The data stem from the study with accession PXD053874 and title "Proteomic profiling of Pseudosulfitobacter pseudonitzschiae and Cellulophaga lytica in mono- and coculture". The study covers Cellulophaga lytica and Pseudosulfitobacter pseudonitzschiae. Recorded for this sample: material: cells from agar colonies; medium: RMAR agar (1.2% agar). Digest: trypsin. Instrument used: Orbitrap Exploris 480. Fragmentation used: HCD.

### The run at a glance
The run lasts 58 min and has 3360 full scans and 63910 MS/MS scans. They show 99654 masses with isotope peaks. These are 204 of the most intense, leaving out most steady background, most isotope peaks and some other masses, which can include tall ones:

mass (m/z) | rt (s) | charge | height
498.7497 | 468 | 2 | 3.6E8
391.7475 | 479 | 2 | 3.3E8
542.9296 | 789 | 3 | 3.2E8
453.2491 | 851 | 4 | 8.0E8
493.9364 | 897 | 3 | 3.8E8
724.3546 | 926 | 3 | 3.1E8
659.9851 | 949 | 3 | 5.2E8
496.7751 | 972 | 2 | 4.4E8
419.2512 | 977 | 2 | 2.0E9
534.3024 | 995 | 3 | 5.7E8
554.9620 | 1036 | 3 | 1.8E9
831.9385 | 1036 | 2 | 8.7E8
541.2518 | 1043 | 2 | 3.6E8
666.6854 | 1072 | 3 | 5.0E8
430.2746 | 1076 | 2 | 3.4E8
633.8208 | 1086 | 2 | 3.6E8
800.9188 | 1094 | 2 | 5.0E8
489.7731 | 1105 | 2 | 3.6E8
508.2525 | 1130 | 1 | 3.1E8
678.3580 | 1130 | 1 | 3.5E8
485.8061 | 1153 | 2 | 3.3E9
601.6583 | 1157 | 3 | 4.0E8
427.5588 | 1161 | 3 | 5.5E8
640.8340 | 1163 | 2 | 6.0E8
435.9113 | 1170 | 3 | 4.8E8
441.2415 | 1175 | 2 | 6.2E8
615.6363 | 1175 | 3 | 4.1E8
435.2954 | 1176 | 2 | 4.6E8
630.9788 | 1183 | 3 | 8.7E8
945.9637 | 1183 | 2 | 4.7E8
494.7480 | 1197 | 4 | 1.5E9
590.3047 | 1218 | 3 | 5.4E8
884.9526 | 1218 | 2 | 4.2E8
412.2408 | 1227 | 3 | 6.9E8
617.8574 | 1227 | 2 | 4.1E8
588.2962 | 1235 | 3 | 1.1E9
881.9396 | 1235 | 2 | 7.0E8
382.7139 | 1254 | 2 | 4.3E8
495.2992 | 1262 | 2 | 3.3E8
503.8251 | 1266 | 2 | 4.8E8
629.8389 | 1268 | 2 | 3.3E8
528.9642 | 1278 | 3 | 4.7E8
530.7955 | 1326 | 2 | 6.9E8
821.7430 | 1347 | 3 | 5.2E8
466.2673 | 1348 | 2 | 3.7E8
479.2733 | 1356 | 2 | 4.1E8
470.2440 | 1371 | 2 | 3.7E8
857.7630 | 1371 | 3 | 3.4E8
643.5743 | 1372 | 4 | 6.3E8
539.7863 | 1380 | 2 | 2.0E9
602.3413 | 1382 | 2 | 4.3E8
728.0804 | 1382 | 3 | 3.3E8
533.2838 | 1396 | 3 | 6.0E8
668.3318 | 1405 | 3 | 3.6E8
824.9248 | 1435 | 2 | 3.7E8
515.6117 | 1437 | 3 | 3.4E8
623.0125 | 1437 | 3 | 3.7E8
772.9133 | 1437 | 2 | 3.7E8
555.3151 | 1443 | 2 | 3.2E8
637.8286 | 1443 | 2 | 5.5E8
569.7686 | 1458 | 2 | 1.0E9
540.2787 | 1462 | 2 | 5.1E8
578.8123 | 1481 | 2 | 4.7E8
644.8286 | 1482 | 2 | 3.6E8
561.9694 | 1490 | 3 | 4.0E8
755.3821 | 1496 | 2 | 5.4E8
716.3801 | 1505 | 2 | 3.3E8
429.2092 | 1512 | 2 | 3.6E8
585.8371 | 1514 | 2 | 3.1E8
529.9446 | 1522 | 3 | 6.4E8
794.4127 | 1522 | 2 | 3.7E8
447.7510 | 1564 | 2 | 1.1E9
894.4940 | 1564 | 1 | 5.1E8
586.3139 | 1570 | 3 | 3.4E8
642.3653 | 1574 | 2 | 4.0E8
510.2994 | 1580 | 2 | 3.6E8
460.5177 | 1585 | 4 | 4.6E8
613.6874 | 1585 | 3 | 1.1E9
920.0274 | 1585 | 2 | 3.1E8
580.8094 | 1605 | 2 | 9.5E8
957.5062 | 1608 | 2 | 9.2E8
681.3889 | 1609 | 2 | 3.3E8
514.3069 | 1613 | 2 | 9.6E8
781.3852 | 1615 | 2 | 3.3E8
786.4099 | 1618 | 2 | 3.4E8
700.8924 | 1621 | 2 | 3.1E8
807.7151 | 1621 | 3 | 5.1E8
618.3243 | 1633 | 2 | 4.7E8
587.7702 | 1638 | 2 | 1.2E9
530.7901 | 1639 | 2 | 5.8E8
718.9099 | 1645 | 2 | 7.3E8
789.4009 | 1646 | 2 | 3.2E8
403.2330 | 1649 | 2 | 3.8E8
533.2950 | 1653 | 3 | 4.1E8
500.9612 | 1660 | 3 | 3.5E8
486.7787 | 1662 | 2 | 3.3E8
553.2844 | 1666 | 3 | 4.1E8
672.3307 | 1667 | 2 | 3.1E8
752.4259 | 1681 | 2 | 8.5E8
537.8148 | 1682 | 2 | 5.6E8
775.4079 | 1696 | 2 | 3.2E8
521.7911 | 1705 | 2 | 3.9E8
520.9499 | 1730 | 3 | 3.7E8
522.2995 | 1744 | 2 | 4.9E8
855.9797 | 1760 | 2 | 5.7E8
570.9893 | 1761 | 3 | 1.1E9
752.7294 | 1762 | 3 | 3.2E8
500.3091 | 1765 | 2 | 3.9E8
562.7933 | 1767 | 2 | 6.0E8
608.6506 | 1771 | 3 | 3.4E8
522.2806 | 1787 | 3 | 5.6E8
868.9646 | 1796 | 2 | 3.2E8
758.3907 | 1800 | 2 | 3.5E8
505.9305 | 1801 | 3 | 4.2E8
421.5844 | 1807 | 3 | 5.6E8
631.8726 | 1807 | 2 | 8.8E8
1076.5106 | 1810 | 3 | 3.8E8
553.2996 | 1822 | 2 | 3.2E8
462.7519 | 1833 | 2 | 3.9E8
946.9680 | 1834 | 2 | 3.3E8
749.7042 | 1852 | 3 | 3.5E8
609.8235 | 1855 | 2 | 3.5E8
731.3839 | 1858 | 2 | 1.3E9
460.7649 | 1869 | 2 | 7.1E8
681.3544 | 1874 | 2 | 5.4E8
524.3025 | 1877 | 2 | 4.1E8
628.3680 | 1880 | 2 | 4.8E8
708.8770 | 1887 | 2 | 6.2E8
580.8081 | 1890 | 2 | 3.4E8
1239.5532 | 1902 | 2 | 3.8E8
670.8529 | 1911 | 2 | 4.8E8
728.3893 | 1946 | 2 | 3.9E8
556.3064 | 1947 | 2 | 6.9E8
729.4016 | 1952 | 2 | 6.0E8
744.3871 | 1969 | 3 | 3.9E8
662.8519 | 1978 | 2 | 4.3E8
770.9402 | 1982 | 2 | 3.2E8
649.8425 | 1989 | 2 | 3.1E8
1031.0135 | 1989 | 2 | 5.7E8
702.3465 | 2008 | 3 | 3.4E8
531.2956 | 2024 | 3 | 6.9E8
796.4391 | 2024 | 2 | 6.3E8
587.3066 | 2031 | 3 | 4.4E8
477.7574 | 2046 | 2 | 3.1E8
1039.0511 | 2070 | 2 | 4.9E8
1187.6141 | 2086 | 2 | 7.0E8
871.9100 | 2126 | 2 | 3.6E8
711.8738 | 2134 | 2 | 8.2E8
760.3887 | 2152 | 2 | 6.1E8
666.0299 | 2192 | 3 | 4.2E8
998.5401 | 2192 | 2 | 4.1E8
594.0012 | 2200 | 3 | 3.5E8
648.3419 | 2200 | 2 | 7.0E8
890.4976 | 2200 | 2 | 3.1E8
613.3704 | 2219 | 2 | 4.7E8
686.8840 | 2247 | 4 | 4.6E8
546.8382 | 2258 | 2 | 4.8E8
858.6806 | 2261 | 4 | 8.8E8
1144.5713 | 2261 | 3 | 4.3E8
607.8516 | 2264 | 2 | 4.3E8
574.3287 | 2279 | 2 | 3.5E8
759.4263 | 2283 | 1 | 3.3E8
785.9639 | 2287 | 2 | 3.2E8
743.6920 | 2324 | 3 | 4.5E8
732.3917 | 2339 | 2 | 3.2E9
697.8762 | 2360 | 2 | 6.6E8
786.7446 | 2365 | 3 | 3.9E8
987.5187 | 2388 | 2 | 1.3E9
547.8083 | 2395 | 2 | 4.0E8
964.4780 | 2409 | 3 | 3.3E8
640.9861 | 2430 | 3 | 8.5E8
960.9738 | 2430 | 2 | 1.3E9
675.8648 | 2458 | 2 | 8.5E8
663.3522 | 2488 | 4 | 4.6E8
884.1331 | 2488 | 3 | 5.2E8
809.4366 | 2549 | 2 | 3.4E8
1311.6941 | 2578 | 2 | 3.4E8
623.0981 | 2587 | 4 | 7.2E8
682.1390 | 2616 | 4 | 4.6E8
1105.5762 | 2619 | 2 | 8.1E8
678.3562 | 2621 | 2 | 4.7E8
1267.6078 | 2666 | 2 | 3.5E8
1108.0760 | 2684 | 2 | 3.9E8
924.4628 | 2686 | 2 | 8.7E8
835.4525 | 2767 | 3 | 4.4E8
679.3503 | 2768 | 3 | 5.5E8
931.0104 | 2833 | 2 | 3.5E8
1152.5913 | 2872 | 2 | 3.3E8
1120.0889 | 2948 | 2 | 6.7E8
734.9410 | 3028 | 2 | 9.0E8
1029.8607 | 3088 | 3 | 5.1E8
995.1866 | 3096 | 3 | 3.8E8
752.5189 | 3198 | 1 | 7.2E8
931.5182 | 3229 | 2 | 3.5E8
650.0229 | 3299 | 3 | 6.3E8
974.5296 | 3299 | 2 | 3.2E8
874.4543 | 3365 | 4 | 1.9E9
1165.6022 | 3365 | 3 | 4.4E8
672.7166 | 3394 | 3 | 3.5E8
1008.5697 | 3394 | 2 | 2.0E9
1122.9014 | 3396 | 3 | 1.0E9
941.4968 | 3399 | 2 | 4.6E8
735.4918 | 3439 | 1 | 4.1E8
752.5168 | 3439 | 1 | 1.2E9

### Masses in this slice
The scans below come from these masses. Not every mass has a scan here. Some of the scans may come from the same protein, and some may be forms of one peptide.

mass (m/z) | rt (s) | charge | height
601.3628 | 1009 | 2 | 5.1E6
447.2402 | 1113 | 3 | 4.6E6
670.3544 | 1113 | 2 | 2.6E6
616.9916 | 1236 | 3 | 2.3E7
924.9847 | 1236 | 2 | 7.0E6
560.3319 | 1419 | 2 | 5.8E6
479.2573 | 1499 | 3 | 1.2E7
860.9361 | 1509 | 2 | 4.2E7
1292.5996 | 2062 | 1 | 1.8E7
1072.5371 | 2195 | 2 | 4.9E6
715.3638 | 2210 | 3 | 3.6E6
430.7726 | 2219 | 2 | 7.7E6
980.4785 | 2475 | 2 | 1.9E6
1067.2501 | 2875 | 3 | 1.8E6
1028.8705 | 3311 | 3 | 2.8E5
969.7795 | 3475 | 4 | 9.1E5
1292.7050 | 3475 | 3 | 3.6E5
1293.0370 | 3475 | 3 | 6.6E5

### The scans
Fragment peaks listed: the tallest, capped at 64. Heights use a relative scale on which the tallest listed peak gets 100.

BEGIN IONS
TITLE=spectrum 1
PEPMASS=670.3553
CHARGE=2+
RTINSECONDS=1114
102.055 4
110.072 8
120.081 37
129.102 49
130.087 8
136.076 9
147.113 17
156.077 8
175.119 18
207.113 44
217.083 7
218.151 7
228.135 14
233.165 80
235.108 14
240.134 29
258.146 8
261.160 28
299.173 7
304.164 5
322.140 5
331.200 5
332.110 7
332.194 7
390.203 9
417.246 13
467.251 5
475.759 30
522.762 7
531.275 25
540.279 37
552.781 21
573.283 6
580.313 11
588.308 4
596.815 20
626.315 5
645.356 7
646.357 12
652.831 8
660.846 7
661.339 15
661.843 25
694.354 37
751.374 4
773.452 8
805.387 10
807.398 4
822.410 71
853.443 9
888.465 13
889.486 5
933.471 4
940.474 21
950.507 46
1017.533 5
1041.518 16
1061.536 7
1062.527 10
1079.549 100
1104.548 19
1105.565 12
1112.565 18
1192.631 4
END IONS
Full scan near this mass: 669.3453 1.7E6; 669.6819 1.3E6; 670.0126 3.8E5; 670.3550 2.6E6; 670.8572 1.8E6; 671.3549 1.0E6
Putative peptide: FIEKQNYLER (99%)
Identified fragments:
- immonium E, 102.06
- immonium F, 120.08
- immonium Y, 136.08
- y1, 175.12
- a2, 233.17
- int. EK-18, 240.13
- int. EK, 258.15
- b2, 261.16
- y2, 304.16
- b3, 390.20
- y3, 417.25
- y7(2+), 475.76
- y8-18(2+), 531.28
- y8(2+), 540.28
- y4, 580.31
- y9-17(2+), 588.31
- y9(2+), 596.82
- b5, 646.36
- prec-17(2+), 661.84
- y5, 694.35
- y6-17, 805.39
- y6, 822.41
- y7, 950.51
- y8-18, 1061.54
- y8-17, 1062.53
- y8, 1079.55
- y9, 1192.63

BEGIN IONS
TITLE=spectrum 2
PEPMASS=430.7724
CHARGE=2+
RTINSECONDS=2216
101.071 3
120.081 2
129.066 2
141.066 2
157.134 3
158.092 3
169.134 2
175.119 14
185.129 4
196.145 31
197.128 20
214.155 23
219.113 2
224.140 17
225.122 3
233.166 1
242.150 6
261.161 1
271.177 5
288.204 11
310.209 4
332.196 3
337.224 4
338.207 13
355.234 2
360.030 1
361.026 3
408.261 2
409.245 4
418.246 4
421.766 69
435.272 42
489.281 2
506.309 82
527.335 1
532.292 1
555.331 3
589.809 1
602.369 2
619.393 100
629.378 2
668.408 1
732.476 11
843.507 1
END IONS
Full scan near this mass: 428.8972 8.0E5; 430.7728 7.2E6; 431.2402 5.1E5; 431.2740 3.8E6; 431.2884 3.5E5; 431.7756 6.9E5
Putative peptide: QLLAFLR (99%)
Identified fragments:
- a1, 101.07
- immonium F, 120.08
- int. LA-28, 157.13
- y1-17, 158.09
- y1, 175.12
- int. LA, 185.13
- a2, 214.16
- int. AF, 219.11
- b2-18, 224.14
- b2-17, 225.12
- int. FL-28, 233.17
- b2, 242.15
- int. FL, 261.16
- y2-17, 271.18
- y2, 288.20
- int. LAF, 332.20
- b3-18, 337.22
- b3-17, 338.21
- b3, 355.23
- b4-18, 408.26
- b4-17, 409.25
- y3-17, 418.25
- prec-18(2+), 421.77
- y3, 435.27
- y4-17, 489.28
- y4, 506.31
- b5-18, 555.33
- y5-17, 602.37
- y5, 619.39
- b6-18, 668.41
- y6, 732.48

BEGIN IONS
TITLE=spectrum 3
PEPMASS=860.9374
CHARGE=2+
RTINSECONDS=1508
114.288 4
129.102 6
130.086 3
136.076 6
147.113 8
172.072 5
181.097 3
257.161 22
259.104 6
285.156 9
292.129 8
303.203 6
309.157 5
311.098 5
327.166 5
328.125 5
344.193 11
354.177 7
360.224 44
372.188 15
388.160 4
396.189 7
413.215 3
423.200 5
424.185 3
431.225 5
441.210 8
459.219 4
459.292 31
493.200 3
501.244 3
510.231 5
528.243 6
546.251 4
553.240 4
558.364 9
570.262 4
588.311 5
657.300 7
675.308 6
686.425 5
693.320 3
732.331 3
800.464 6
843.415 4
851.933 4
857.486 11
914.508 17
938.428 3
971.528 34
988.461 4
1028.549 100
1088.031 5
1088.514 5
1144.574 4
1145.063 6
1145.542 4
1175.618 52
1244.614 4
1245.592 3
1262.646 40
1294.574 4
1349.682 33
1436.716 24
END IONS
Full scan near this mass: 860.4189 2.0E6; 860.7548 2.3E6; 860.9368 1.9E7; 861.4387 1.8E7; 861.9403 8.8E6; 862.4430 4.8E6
Putative peptide: GGGLSSSFGGGGNQVVGGVK (99%)
Identified fragments:
- y1-18, 129.10
- y1-17, 130.09
- y1, 147.11
- b3, 172.07
- a4, 257.16
- b4, 285.16
- int. SFG, 292.13
- y3, 303.20
- a5, 344.19
- b5-18, 354.18
- y4, 360.22
- b5, 372.19
- a6, 431.23
- b6-18, 441.21
- b6, 459.22
- y5, 459.29
- b7-18, 528.24
- b7, 546.25
- y6, 558.36
- y13(2+), 588.31
- b8-18, 675.31
- y7, 686.43
- b8, 693.32
- b9-18, 732.33
- y8, 800.46
- prec-18(2+), 851.93
- y9, 857.49
- y10, 914.51
- y11, 971.53
- y12, 1028.55
- y13, 1175.62
- y14, 1262.65
- y15, 1349.68
- y16, 1436.72

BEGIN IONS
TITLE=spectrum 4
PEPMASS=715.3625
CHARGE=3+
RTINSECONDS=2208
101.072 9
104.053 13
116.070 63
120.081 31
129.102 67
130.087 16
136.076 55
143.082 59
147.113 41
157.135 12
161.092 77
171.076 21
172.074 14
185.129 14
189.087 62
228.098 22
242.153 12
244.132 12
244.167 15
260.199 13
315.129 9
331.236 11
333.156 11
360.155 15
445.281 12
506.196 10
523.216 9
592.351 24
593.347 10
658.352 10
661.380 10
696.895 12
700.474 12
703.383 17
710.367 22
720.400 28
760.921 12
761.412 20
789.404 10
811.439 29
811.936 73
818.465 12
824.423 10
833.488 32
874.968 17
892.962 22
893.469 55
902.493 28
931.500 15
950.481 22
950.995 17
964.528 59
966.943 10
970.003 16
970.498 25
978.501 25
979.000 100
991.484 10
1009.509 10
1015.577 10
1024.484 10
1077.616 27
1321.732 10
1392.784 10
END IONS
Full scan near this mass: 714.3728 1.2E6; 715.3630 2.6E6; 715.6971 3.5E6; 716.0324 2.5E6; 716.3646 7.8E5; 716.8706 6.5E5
Putative peptide: STGNYTEADKIMLQFNAIK (99%)
Identified fragments:
- immonium Q, 101.07
- immonium M, 104.05
- immonium F, 120.08
- y1-18, 129.10
- y1-17, 130.09
- immonium Y, 136.08
- y1, 147.11
- int. AI-28, 157.14
- a2, 161.09
- b2-18, 171.08
- int. GN, 172.07
- int. AI, 185.13
- b2, 189.09
- b3-18, 228.10
- int. LQ, 242.15
- int. DK, 244.13
- y2, 260.20
- y3, 331.24
- int. FNA, 333.16
- b4, 360.16
- y4, 445.28
- b5-17, 506.20
- b5, 523.22
- y5, 592.35
- y6-17, 703.38
- y6, 720.40
- y13(2+), 760.92
- y14(2+), 811.44
- y7, 833.49
- y15(2+), 892.96
- y8, 964.53
- y17-17(2+), 970.00
- y17-17(2+) iso1, 970.50
- y17(2+), 978.50
- y9, 1077.62

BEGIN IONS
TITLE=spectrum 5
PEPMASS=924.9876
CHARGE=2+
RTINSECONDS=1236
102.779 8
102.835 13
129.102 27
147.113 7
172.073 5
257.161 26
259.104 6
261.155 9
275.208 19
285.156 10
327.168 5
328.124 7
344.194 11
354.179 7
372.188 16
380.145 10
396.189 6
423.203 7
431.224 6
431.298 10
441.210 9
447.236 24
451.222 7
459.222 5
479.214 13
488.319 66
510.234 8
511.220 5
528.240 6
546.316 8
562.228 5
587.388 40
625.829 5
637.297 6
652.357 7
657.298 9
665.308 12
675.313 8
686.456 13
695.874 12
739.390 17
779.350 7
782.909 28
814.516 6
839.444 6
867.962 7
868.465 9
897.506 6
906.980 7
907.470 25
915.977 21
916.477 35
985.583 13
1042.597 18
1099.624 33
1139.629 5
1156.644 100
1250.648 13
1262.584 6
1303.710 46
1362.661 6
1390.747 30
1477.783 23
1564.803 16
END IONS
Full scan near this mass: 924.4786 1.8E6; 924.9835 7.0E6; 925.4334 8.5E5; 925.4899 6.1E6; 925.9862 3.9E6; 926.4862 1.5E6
Relative to scan 3, this peptide measures about 128.10 Da heavier. Shared peaks include that scan's b3, b4, b5, b6 and y1. Moved by the same mass: that scan's y3 to 431.30 (y4 here), y4 to 488.32 (y5 here), y5 to 587.39 (y6 here), y6 to 686.46 (y7 here), y7 to 814.52 (y8 here).
Putative peptide: GGGLSSSFGGGGNQVVGGVKK (99%)
Identified fragments:
- y1-18, 129.10
- y1, 147.11
- b3, 172.07
- a4, 257.16
- y2, 275.21
- b4, 285.16
- a5, 344.19
- b5-18, 354.18
- b5, 372.19
- a6, 431.22
- y4, 431.30
- b6-18, 441.21
- b6, 459.22
- y5, 488.32
- b7-18, 528.24
- y6, 587.39
- y14(2+), 652.36
- b8-18, 675.31
- y7, 686.46
- y15(2+), 695.87
- y16(2+), 739.39
- y17(2+), 782.91
- y8, 814.52
- y18(2+), 839.44
- y19(2+), 867.96
- y19(2+) iso1, 868.47
- prec-18(2+), 915.98
- prec-17(2+), 916.48
- y10, 985.58
- y11, 1042.60
- y12, 1099.62
- y13-17, 1139.63
- y13, 1156.64
- b15, 1262.58
- y14, 1303.71
- y15, 1390.75
- y16, 1477.78
- y17, 1564.80

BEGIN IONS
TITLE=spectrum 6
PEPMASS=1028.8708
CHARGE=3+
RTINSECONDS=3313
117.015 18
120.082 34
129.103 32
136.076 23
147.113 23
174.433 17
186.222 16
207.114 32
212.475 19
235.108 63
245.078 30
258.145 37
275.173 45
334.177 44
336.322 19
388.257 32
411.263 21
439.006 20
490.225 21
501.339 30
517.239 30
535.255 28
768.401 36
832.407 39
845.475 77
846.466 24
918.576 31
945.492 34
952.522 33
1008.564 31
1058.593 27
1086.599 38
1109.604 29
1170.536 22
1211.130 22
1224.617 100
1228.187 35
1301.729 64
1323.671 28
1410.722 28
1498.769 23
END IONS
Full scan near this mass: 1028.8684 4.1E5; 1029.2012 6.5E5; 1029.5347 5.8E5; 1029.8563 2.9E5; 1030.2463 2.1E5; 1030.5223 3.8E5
Putative peptide: AYVSNPSILILDEATSSVDTYSEQLIQK (90%)
Identified fragments:
- y1-18, 129.10
- immonium Y, 136.08
- y1, 147.11
- a2, 207.11
- b2, 235.11
- int. DE, 245.08
- y2-17, 258.15
- y2, 275.17
- b3, 334.18
- y3, 388.26
- int. PSIL, 411.26
- y4, 501.34
- b5-18, 517.24
- b5, 535.26
- b8, 832.41
- y7, 845.48
- b9, 945.49
- b10, 1058.59
- y9, 1109.60
- y10, 1224.62
- y11, 1323.67
- y12, 1410.72
- y27-17(2+), 1498.77

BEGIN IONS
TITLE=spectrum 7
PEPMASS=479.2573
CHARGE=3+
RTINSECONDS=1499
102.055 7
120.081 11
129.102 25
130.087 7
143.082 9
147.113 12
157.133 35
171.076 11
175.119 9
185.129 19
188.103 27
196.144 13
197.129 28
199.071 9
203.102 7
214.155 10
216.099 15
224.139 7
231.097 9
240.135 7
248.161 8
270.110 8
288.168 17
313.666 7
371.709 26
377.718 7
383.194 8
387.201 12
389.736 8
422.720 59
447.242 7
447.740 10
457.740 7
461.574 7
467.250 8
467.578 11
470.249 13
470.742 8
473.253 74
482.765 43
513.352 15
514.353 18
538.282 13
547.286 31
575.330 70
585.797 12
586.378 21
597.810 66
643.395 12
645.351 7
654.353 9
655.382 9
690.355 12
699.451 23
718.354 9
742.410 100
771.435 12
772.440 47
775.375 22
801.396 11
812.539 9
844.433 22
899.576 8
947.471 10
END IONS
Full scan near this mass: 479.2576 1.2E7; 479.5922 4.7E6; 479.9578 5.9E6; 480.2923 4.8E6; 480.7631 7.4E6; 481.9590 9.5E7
Putative peptide: QLTEADRLFNTK (99%)
Identified fragments:
- immonium E, 102.06
- immonium F, 120.08
- y1-18, 129.10
- y1-17, 130.09
- y1, 147.11
- a2, 214.16
- b2-18, 224.14
- y2, 248.16
- y6(2+), 389.74
- y7(2+), 447.24
- prec-18(3+), 473.25
- y8(2+), 482.77
- y9-18(2+), 538.28
- y9(2+), 547.29
- b10-18(2+), 585.80
- y10(2+), 597.81
- y11-18(2+), 645.35
- y11(2+), 654.35

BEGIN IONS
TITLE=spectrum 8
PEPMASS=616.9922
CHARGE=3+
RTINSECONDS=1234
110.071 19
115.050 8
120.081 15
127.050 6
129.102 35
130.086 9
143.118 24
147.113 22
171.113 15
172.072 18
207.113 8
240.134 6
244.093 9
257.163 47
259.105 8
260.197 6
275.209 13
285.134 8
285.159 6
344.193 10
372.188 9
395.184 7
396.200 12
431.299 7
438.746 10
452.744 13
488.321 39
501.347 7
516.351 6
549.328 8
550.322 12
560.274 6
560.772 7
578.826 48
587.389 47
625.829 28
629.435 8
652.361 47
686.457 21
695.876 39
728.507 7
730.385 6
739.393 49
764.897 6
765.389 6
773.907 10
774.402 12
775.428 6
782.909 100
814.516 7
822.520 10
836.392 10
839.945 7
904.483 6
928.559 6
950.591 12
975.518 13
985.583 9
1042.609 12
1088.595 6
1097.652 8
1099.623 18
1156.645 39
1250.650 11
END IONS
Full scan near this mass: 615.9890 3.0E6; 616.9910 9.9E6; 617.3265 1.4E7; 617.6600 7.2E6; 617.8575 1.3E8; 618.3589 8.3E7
The same neutral mass as scan 5, at another charge and at about the same time. The peaks in common include scan 5's y10, y11, y12, y13, y14(2+), y15(2+), y16(2+) and y17(2+).
Putative peptide: GGGLSSSFGGGGNQVVGGVKK (99%)
Identified fragments:
- b2, 115.05
- immonium F, 120.08
- y1-18, 129.10
- y1-17, 130.09
- int. GL-28, 143.12
- y1, 147.11
- int. GL, 171.11
- b3, 172.07
- a4, 257.16
- y2, 275.21
- b4, 285.16
- a5, 344.19
- b5, 372.19
- y4, 431.30
- y5, 488.32
- y13(2+), 578.83
- y6, 587.39
- y14(2+), 652.36
- y7, 686.46
- y15(2+), 695.88
- y16-18(2+), 730.39
- y16(2+), 739.39
- y17-18(2+), 773.91
- y17-17(2+), 774.40
- y17(2+), 782.91
- y8, 814.52
- y9, 928.56
- y10, 985.58
- y11, 1042.61
- y12, 1099.62
- y13, 1156.65
Probable co-eluting peptide: HFQHLAGLAIK, 2+, precursor 617.86. Ions: y2 260.20, b2 285.13, y8 822.52, b8 904.48, b9 975.52, b10 1088.60, y10 1097.65

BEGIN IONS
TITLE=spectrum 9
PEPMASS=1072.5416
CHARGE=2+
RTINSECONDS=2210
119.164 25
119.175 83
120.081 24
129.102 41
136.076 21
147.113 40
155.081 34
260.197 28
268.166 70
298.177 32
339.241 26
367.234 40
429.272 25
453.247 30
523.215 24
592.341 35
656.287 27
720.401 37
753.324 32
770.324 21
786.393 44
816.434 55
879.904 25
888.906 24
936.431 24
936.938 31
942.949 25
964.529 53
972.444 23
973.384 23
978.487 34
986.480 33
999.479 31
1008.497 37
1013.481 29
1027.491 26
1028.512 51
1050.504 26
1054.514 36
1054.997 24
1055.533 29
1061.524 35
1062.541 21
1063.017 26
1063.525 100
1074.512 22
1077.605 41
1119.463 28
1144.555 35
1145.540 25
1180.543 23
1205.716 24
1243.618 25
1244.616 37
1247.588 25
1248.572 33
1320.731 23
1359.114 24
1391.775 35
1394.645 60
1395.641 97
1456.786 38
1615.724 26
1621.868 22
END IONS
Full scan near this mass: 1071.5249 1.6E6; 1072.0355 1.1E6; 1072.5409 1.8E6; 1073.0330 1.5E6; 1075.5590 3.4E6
Same neutral mass as scan 4, at another charge and at about the same time. The peaks in common include that scan's b5, y1, y2, y5, y6, y8, y9 and y17(2+).
Putative peptide: STGNYTEADKIMLQFNAIK (99%)
Identified fragments:
- immonium F, 120.08
- y1-18, 129.10
- immonium Y, 136.08
- y1, 147.11
- y2, 260.20
- b5, 523.22
- y5, 592.34
- b12(2+), 656.29
- y6, 720.40
- b17(2+), 942.95
- y8, 964.53
- y17(2+), 978.49
- b18(2+), 999.48
- prec-18(2+), 1063.53
- y9, 1077.61
- b11, 1180.54
- y10, 1205.72
- y11, 1320.73
- y12, 1391.78
- y14, 1621.87

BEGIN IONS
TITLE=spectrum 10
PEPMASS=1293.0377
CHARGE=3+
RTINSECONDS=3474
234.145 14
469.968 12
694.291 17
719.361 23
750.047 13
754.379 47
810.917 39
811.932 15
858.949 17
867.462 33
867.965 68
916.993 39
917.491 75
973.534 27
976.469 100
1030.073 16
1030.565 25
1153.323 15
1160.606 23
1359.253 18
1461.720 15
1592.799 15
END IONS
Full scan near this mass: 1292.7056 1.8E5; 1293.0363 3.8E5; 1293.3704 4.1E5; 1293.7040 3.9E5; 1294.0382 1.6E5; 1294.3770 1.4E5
Putative peptide: TGDFLDKSTWTLAALLVILILMSNVALPGKGSNSDSK at M+1 (75%); TGDFLDKSTWTLAALLVILILMSN[+0.9840]VALPGKGSNSDSK (15%)
The extra dalton could be deamidation or an isotope peak.
Identified fragments for the first candidate:
- y2, 234.15
- y7, 694.29
- b14(2+), 754.38
- b15(2+), 810.92
- b16-17(2+), 858.95
- b16(2+), 867.46
- b16(2+) iso1, 867.97
- b17(2+), 916.99
- b17(2+) iso1, 917.49
- b18(2+), 973.53
- y10, 976.47
- b19(2+), 1030.07
- y12, 1160.61

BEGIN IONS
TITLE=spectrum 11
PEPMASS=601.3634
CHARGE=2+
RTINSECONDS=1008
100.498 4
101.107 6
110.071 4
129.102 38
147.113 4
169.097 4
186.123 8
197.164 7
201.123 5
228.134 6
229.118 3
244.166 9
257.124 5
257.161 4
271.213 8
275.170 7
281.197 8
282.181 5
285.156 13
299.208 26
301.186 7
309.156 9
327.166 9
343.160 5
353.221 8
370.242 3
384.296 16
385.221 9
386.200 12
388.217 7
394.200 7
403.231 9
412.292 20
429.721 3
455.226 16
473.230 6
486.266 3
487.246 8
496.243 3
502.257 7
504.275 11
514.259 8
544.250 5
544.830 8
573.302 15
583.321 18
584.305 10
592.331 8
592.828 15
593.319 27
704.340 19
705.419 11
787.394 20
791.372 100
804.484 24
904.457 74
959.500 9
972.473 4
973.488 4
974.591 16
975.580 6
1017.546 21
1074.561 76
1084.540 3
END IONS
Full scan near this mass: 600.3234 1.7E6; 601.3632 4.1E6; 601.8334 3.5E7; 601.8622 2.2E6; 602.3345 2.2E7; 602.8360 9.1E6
Putative peptide: INGIVIDKTTK (90%)
Identified fragments:
- immonium K, 101.11
- y1-18, 129.10
- y1, 147.11
- b2, 228.13
- a3, 257.16
- b3, 285.16
- y5, 592.33
- y6, 705.42
- y7, 804.48
- y9, 974.59

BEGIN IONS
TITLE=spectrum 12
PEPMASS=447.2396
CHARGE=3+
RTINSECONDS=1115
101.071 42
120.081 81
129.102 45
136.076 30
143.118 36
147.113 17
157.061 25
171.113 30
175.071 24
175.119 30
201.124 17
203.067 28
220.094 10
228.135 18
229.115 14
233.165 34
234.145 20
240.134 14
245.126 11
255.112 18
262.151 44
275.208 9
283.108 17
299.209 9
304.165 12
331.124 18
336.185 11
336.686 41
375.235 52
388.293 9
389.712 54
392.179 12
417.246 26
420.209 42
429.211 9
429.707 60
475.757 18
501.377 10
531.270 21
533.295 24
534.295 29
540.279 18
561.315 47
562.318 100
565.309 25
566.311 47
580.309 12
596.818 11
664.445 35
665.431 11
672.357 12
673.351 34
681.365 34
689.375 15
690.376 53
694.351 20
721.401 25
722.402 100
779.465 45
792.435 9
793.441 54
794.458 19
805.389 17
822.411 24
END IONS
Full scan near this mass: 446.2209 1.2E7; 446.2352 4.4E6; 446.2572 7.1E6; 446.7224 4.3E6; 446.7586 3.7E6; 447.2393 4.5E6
Same neutral mass as scan 1, in a different charge state and at about the same time. Recurring here: scan 1's y2, y3, y4, y5, y6, y7(2+), y8(2+) and y9(2+).
Putative peptide: FIEKQNYLER (99%)
Identified fragments:
- immonium Q, 101.07
- immonium F, 120.08
- immonium Y, 136.08
- y1, 175.12
- a2, 233.17
- y2, 304.17
- y3, 417.25
- y7(2+), 475.76
- y8-18(2+), 531.27
- y8(2+), 540.28
- y4, 580.31
- y9(2+), 596.82
- y5, 694.35
- y6-17, 805.39
- y6, 822.41
Probable co-eluting peptide: SDQWISR, 2+, precursor 446.22. Ions: b2 203.07, y2 262.15, b3 331.12, y3 375.24, y4 561.32, y5 689.38

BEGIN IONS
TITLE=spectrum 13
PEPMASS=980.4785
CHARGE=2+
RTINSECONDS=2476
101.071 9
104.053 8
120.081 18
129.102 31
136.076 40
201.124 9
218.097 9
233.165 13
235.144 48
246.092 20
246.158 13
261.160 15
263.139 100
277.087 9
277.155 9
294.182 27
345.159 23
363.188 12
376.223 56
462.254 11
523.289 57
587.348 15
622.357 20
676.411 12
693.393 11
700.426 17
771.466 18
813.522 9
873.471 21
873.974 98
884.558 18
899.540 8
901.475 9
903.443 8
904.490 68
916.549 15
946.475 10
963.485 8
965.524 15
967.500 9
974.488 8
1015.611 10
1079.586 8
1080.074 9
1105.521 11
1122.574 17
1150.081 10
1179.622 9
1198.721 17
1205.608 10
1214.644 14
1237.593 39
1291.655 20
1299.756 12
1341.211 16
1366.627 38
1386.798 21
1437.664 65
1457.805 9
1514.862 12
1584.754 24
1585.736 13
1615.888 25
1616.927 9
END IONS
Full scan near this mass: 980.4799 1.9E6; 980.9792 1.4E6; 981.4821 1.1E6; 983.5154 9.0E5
Putative peptide: unknown
Several fragments fit a peptide of similar m/z: NMVTGASTSQVAIILIDAR, 2+, precursor 980.53. Ions: b2 246.09, y2 246.16, b3 345.16, y5 587.35, y7 813.52, y8 884.56, y11 1198.72, y12 1299.76, y13 1386.80, y15 1514.86

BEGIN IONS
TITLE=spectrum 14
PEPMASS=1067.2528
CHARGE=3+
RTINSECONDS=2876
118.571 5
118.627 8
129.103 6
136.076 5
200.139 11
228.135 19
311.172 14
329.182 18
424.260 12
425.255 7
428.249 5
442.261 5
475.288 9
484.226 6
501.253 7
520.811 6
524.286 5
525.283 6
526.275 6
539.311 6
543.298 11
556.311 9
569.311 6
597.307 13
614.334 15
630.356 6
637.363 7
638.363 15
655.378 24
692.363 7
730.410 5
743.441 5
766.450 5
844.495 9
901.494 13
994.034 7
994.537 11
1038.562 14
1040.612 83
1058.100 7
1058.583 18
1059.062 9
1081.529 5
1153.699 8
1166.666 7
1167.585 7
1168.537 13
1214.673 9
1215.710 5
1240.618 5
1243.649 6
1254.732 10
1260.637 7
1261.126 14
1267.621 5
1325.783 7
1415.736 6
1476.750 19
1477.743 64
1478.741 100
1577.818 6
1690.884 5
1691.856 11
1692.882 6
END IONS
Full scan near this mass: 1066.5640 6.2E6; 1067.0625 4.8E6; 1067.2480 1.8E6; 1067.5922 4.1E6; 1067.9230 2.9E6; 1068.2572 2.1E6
Putative peptide: ALLNMAPAYLTALGTQSSAATIPVTLQQVQK (90%)
Identified fragments:
- y1-18, 129.10
- immonium Y, 136.08
- y9(2+), 520.81
- b5-18, 525.28
- b5-17, 526.28
- b5, 543.30
- b6-17, 597.31
- b6, 614.33
- y5, 630.36
- y6, 743.44
- y7, 844.50
- y9, 1040.61
- b10, 1058.58
- y10, 1153.70
- y11, 1254.73
- y12, 1325.78
Probable co-eluting peptide: NITINVPIVSAAMDTVTESR, 2+, precursor 1066.06. Ions: b2 228.14, b3 329.18, b5 556.31, b6 655.38, y6 692.36, y14 1476.75

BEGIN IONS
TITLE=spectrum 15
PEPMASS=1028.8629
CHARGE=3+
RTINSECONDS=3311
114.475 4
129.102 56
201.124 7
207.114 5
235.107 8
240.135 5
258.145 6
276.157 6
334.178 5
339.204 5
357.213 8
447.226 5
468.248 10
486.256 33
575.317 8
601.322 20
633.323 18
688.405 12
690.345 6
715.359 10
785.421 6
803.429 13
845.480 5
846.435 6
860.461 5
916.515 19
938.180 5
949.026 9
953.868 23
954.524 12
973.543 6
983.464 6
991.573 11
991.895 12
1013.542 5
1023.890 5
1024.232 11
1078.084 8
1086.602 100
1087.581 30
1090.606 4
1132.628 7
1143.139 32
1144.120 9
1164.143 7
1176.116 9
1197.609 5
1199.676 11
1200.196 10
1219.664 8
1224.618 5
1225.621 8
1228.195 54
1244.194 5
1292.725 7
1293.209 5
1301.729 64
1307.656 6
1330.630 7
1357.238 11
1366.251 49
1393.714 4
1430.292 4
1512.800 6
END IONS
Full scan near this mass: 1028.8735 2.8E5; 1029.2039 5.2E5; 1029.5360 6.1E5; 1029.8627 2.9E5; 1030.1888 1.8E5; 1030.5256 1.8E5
The same precursor as scan 6 and at about the same time. Recurring here: that scan's b2, b3, y7 and y10.
Putative peptide: AYVSNPSILILDEATSSVDTYSEQLIQK (60%); another sequence or form (40%)
Identified fragments:
- y1-18, 129.10
- a2, 207.11
- b2, 235.11
- y2-17, 258.15
- b3, 334.18
- y7, 845.48
- y10, 1224.62

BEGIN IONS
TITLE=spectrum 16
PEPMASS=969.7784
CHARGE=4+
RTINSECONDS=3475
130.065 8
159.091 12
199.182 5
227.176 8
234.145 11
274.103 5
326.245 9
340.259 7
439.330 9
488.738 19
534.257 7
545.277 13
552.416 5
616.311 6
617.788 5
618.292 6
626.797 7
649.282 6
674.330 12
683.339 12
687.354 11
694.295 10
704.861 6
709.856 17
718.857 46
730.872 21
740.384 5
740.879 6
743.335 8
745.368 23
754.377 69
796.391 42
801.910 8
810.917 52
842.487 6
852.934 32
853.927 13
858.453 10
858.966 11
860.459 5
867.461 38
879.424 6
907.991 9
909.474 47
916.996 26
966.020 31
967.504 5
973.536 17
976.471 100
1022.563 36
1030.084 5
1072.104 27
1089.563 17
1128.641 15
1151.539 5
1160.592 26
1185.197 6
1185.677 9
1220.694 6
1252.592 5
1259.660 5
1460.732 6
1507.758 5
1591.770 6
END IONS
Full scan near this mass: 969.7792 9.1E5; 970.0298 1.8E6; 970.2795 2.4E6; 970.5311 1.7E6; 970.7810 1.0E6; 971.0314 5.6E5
Putative peptide: TGDFLDKSTWTLAALLVILILMSNVALPGKGSNSDSK (99%)
Identified fragments:
- immonium W, 159.09
- int. LL-28, 199.18
- int. LL, 227.18
- y2, 234.15
- b3, 274.10
- int. LLV, 326.25
- int. ILI, 340.26
- int. LLVI, 439.33
- y10(2+), 488.74
- b5, 534.26
- y11(2+), 545.28
- b11-18(2+), 617.79
- b11-17(2+), 618.29
- b11(2+), 626.80
- b6, 649.28
- b12-18(2+), 674.33
- b12(2+), 683.34
- y14(2+), 687.35
- y7, 694.30
- b13-18(2+), 709.86
- b13(2+), 718.86
- y15(2+), 730.87
- b14-18(2+), 745.37
- b14(2+), 754.38
- y16(2+), 796.39
- b15-18(2+), 801.91
- b15(2+), 810.92
- y17(2+), 852.93
- b16-18(2+), 858.45
- b16(2+), 867.46
- y9, 879.42
- b17-18(2+), 907.99
- y18(2+), 909.47
- b17(2+), 917.00
- y19(2+), 966.02
- b18(2+), 973.54
- y10, 976.47
- y20(2+), 1022.56
- b19(2+), 1030.08
- y21(2+), 1072.10
- y11, 1089.56
- y22(2+), 1128.64
- b10, 1151.54
- y12, 1160.59
- y24(2+), 1220.69
- b11, 1252.59
- y13, 1259.66
- y15, 1460.73
- b14, 1507.76
- y16, 1591.77

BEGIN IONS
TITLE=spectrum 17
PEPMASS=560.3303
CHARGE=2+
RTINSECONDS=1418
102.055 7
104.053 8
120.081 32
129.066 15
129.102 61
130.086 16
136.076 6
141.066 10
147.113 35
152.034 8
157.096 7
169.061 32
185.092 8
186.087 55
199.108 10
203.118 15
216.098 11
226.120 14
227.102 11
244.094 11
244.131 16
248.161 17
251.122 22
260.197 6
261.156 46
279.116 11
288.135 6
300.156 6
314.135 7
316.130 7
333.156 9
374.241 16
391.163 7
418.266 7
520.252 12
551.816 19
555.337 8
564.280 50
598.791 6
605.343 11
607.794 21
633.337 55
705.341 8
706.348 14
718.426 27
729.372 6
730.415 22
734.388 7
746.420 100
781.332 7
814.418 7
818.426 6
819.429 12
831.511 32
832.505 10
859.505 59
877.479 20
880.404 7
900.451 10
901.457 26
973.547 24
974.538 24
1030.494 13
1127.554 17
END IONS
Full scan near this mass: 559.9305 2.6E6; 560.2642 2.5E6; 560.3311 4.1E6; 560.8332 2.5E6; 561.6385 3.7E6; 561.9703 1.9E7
Putative peptide: RSEFIIINK (90%)
Identified fragments:
- immonium E, 102.06
- immonium F, 120.08
- y1-18, 129.10
- y1-17, 130.09
- y1, 147.11
- y2-17, 244.13
- y2, 261.16
- y3, 374.24
- b4, 520.25
- prec-17(2+), 551.82
- a5, 605.34
- b5, 633.34
- a6, 718.43
- b6, 746.42
- a7, 831.51
- b7, 859.51
- b8, 973.55
Probable co-eluting peptide: GQFMSPESMQHAVTK, 3+, precursor 559.93. Ions: b2 186.09, y2 248.16, b3 333.16, y4 418.27, y8 901.46, y9 1030.49, y10 1127.55

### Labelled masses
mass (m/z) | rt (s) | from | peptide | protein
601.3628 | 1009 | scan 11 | INGIVIDKTTK | OmpA/MotB domain protein (F0RHI5)
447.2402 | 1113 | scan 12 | FIEKQNYLER | OmpA/MotB domain protein (F0RHI5)
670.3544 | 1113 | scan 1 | FIEKQNYLER | OmpA/MotB domain protein (F0RHI5)
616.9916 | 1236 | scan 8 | GGGLSSSFGGGGNQVVGGVKK | Protein-export membrane protein SecG (F0RCC3)
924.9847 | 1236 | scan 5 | GGGLSSSFGGGGNQVVGGVKK | Protein-export membrane protein SecG (F0RCC3)
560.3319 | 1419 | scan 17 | RSEFIIINK | OmpA/MotB domain protein (F0RHI5)
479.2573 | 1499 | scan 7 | QLTEADRLFNTK | OmpA/MotB domain protein (F0RHI5)
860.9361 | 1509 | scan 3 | GGGLSSSFGGGGNQVVGGVK | Protein-export membrane protein SecG (F0RCC3)
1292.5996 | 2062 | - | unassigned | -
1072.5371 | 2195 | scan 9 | STGNYTEADKIMLQFNAIK | OmpA/MotB domain protein (F0RHI5)
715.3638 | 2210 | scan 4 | STGNYTEADKIMLQFNAIK | OmpA/MotB domain protein (F0RHI5)
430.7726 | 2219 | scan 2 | QLLAFLR | Xenobiotic-transporting ATPase (F0RGE6)
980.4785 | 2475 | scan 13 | unassigned | -
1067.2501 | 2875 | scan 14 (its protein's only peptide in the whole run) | ALLNMAPAYLTALGTQSSAATIPVTLQQVQK | Sodium:dicarboxylate symporter (F0RGT4) (rests on one peptide)
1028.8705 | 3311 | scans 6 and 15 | AYVSNPSILILDEATSSVDTYSEQLIQK | Xenobiotic-transporting ATPase (F0RGE6)
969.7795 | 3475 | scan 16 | TGDFLDKSTWTLAALLVILILMSNVALPGKGSNSDSK | Protein-export membrane protein SecG (F0RCC3)
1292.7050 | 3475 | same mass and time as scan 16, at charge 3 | TGDFLDKSTWTLAALLVILILMSNVALPGKGSNSDSK | Protein-export membrane protein SecG (F0RCC3)
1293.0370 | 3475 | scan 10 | TGDFLDKSTWTLAALLVILILMSNVALPGKGSNSDSK at M+1 (uncertain) | Protein-export membrane protein SecG (F0RCC3)

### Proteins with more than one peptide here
- Scans 1, 4, 7, 9, 11, 12 and 17: 5 peptides of OmpA/MotB domain protein (Celly_2434, F0RHI5). These scans cover residues 26-37, 105-123, 132-141, 433-443 and 639-647 of its 647 residues.
- Scans 2 and 6: 2 peptides of Xenobiotic-transporting ATPase (Celly_2317, F0RGE6). These scans cover residues 492-526 of its 591 residues. Scan 15 may belong here too.
- Scans 3, 5, 8, 10 and 16: 3 peptides of Protein-export membrane protein SecG (Celly_0768, F0RCC3). These scans cover residues 29-86 of its 116 residues.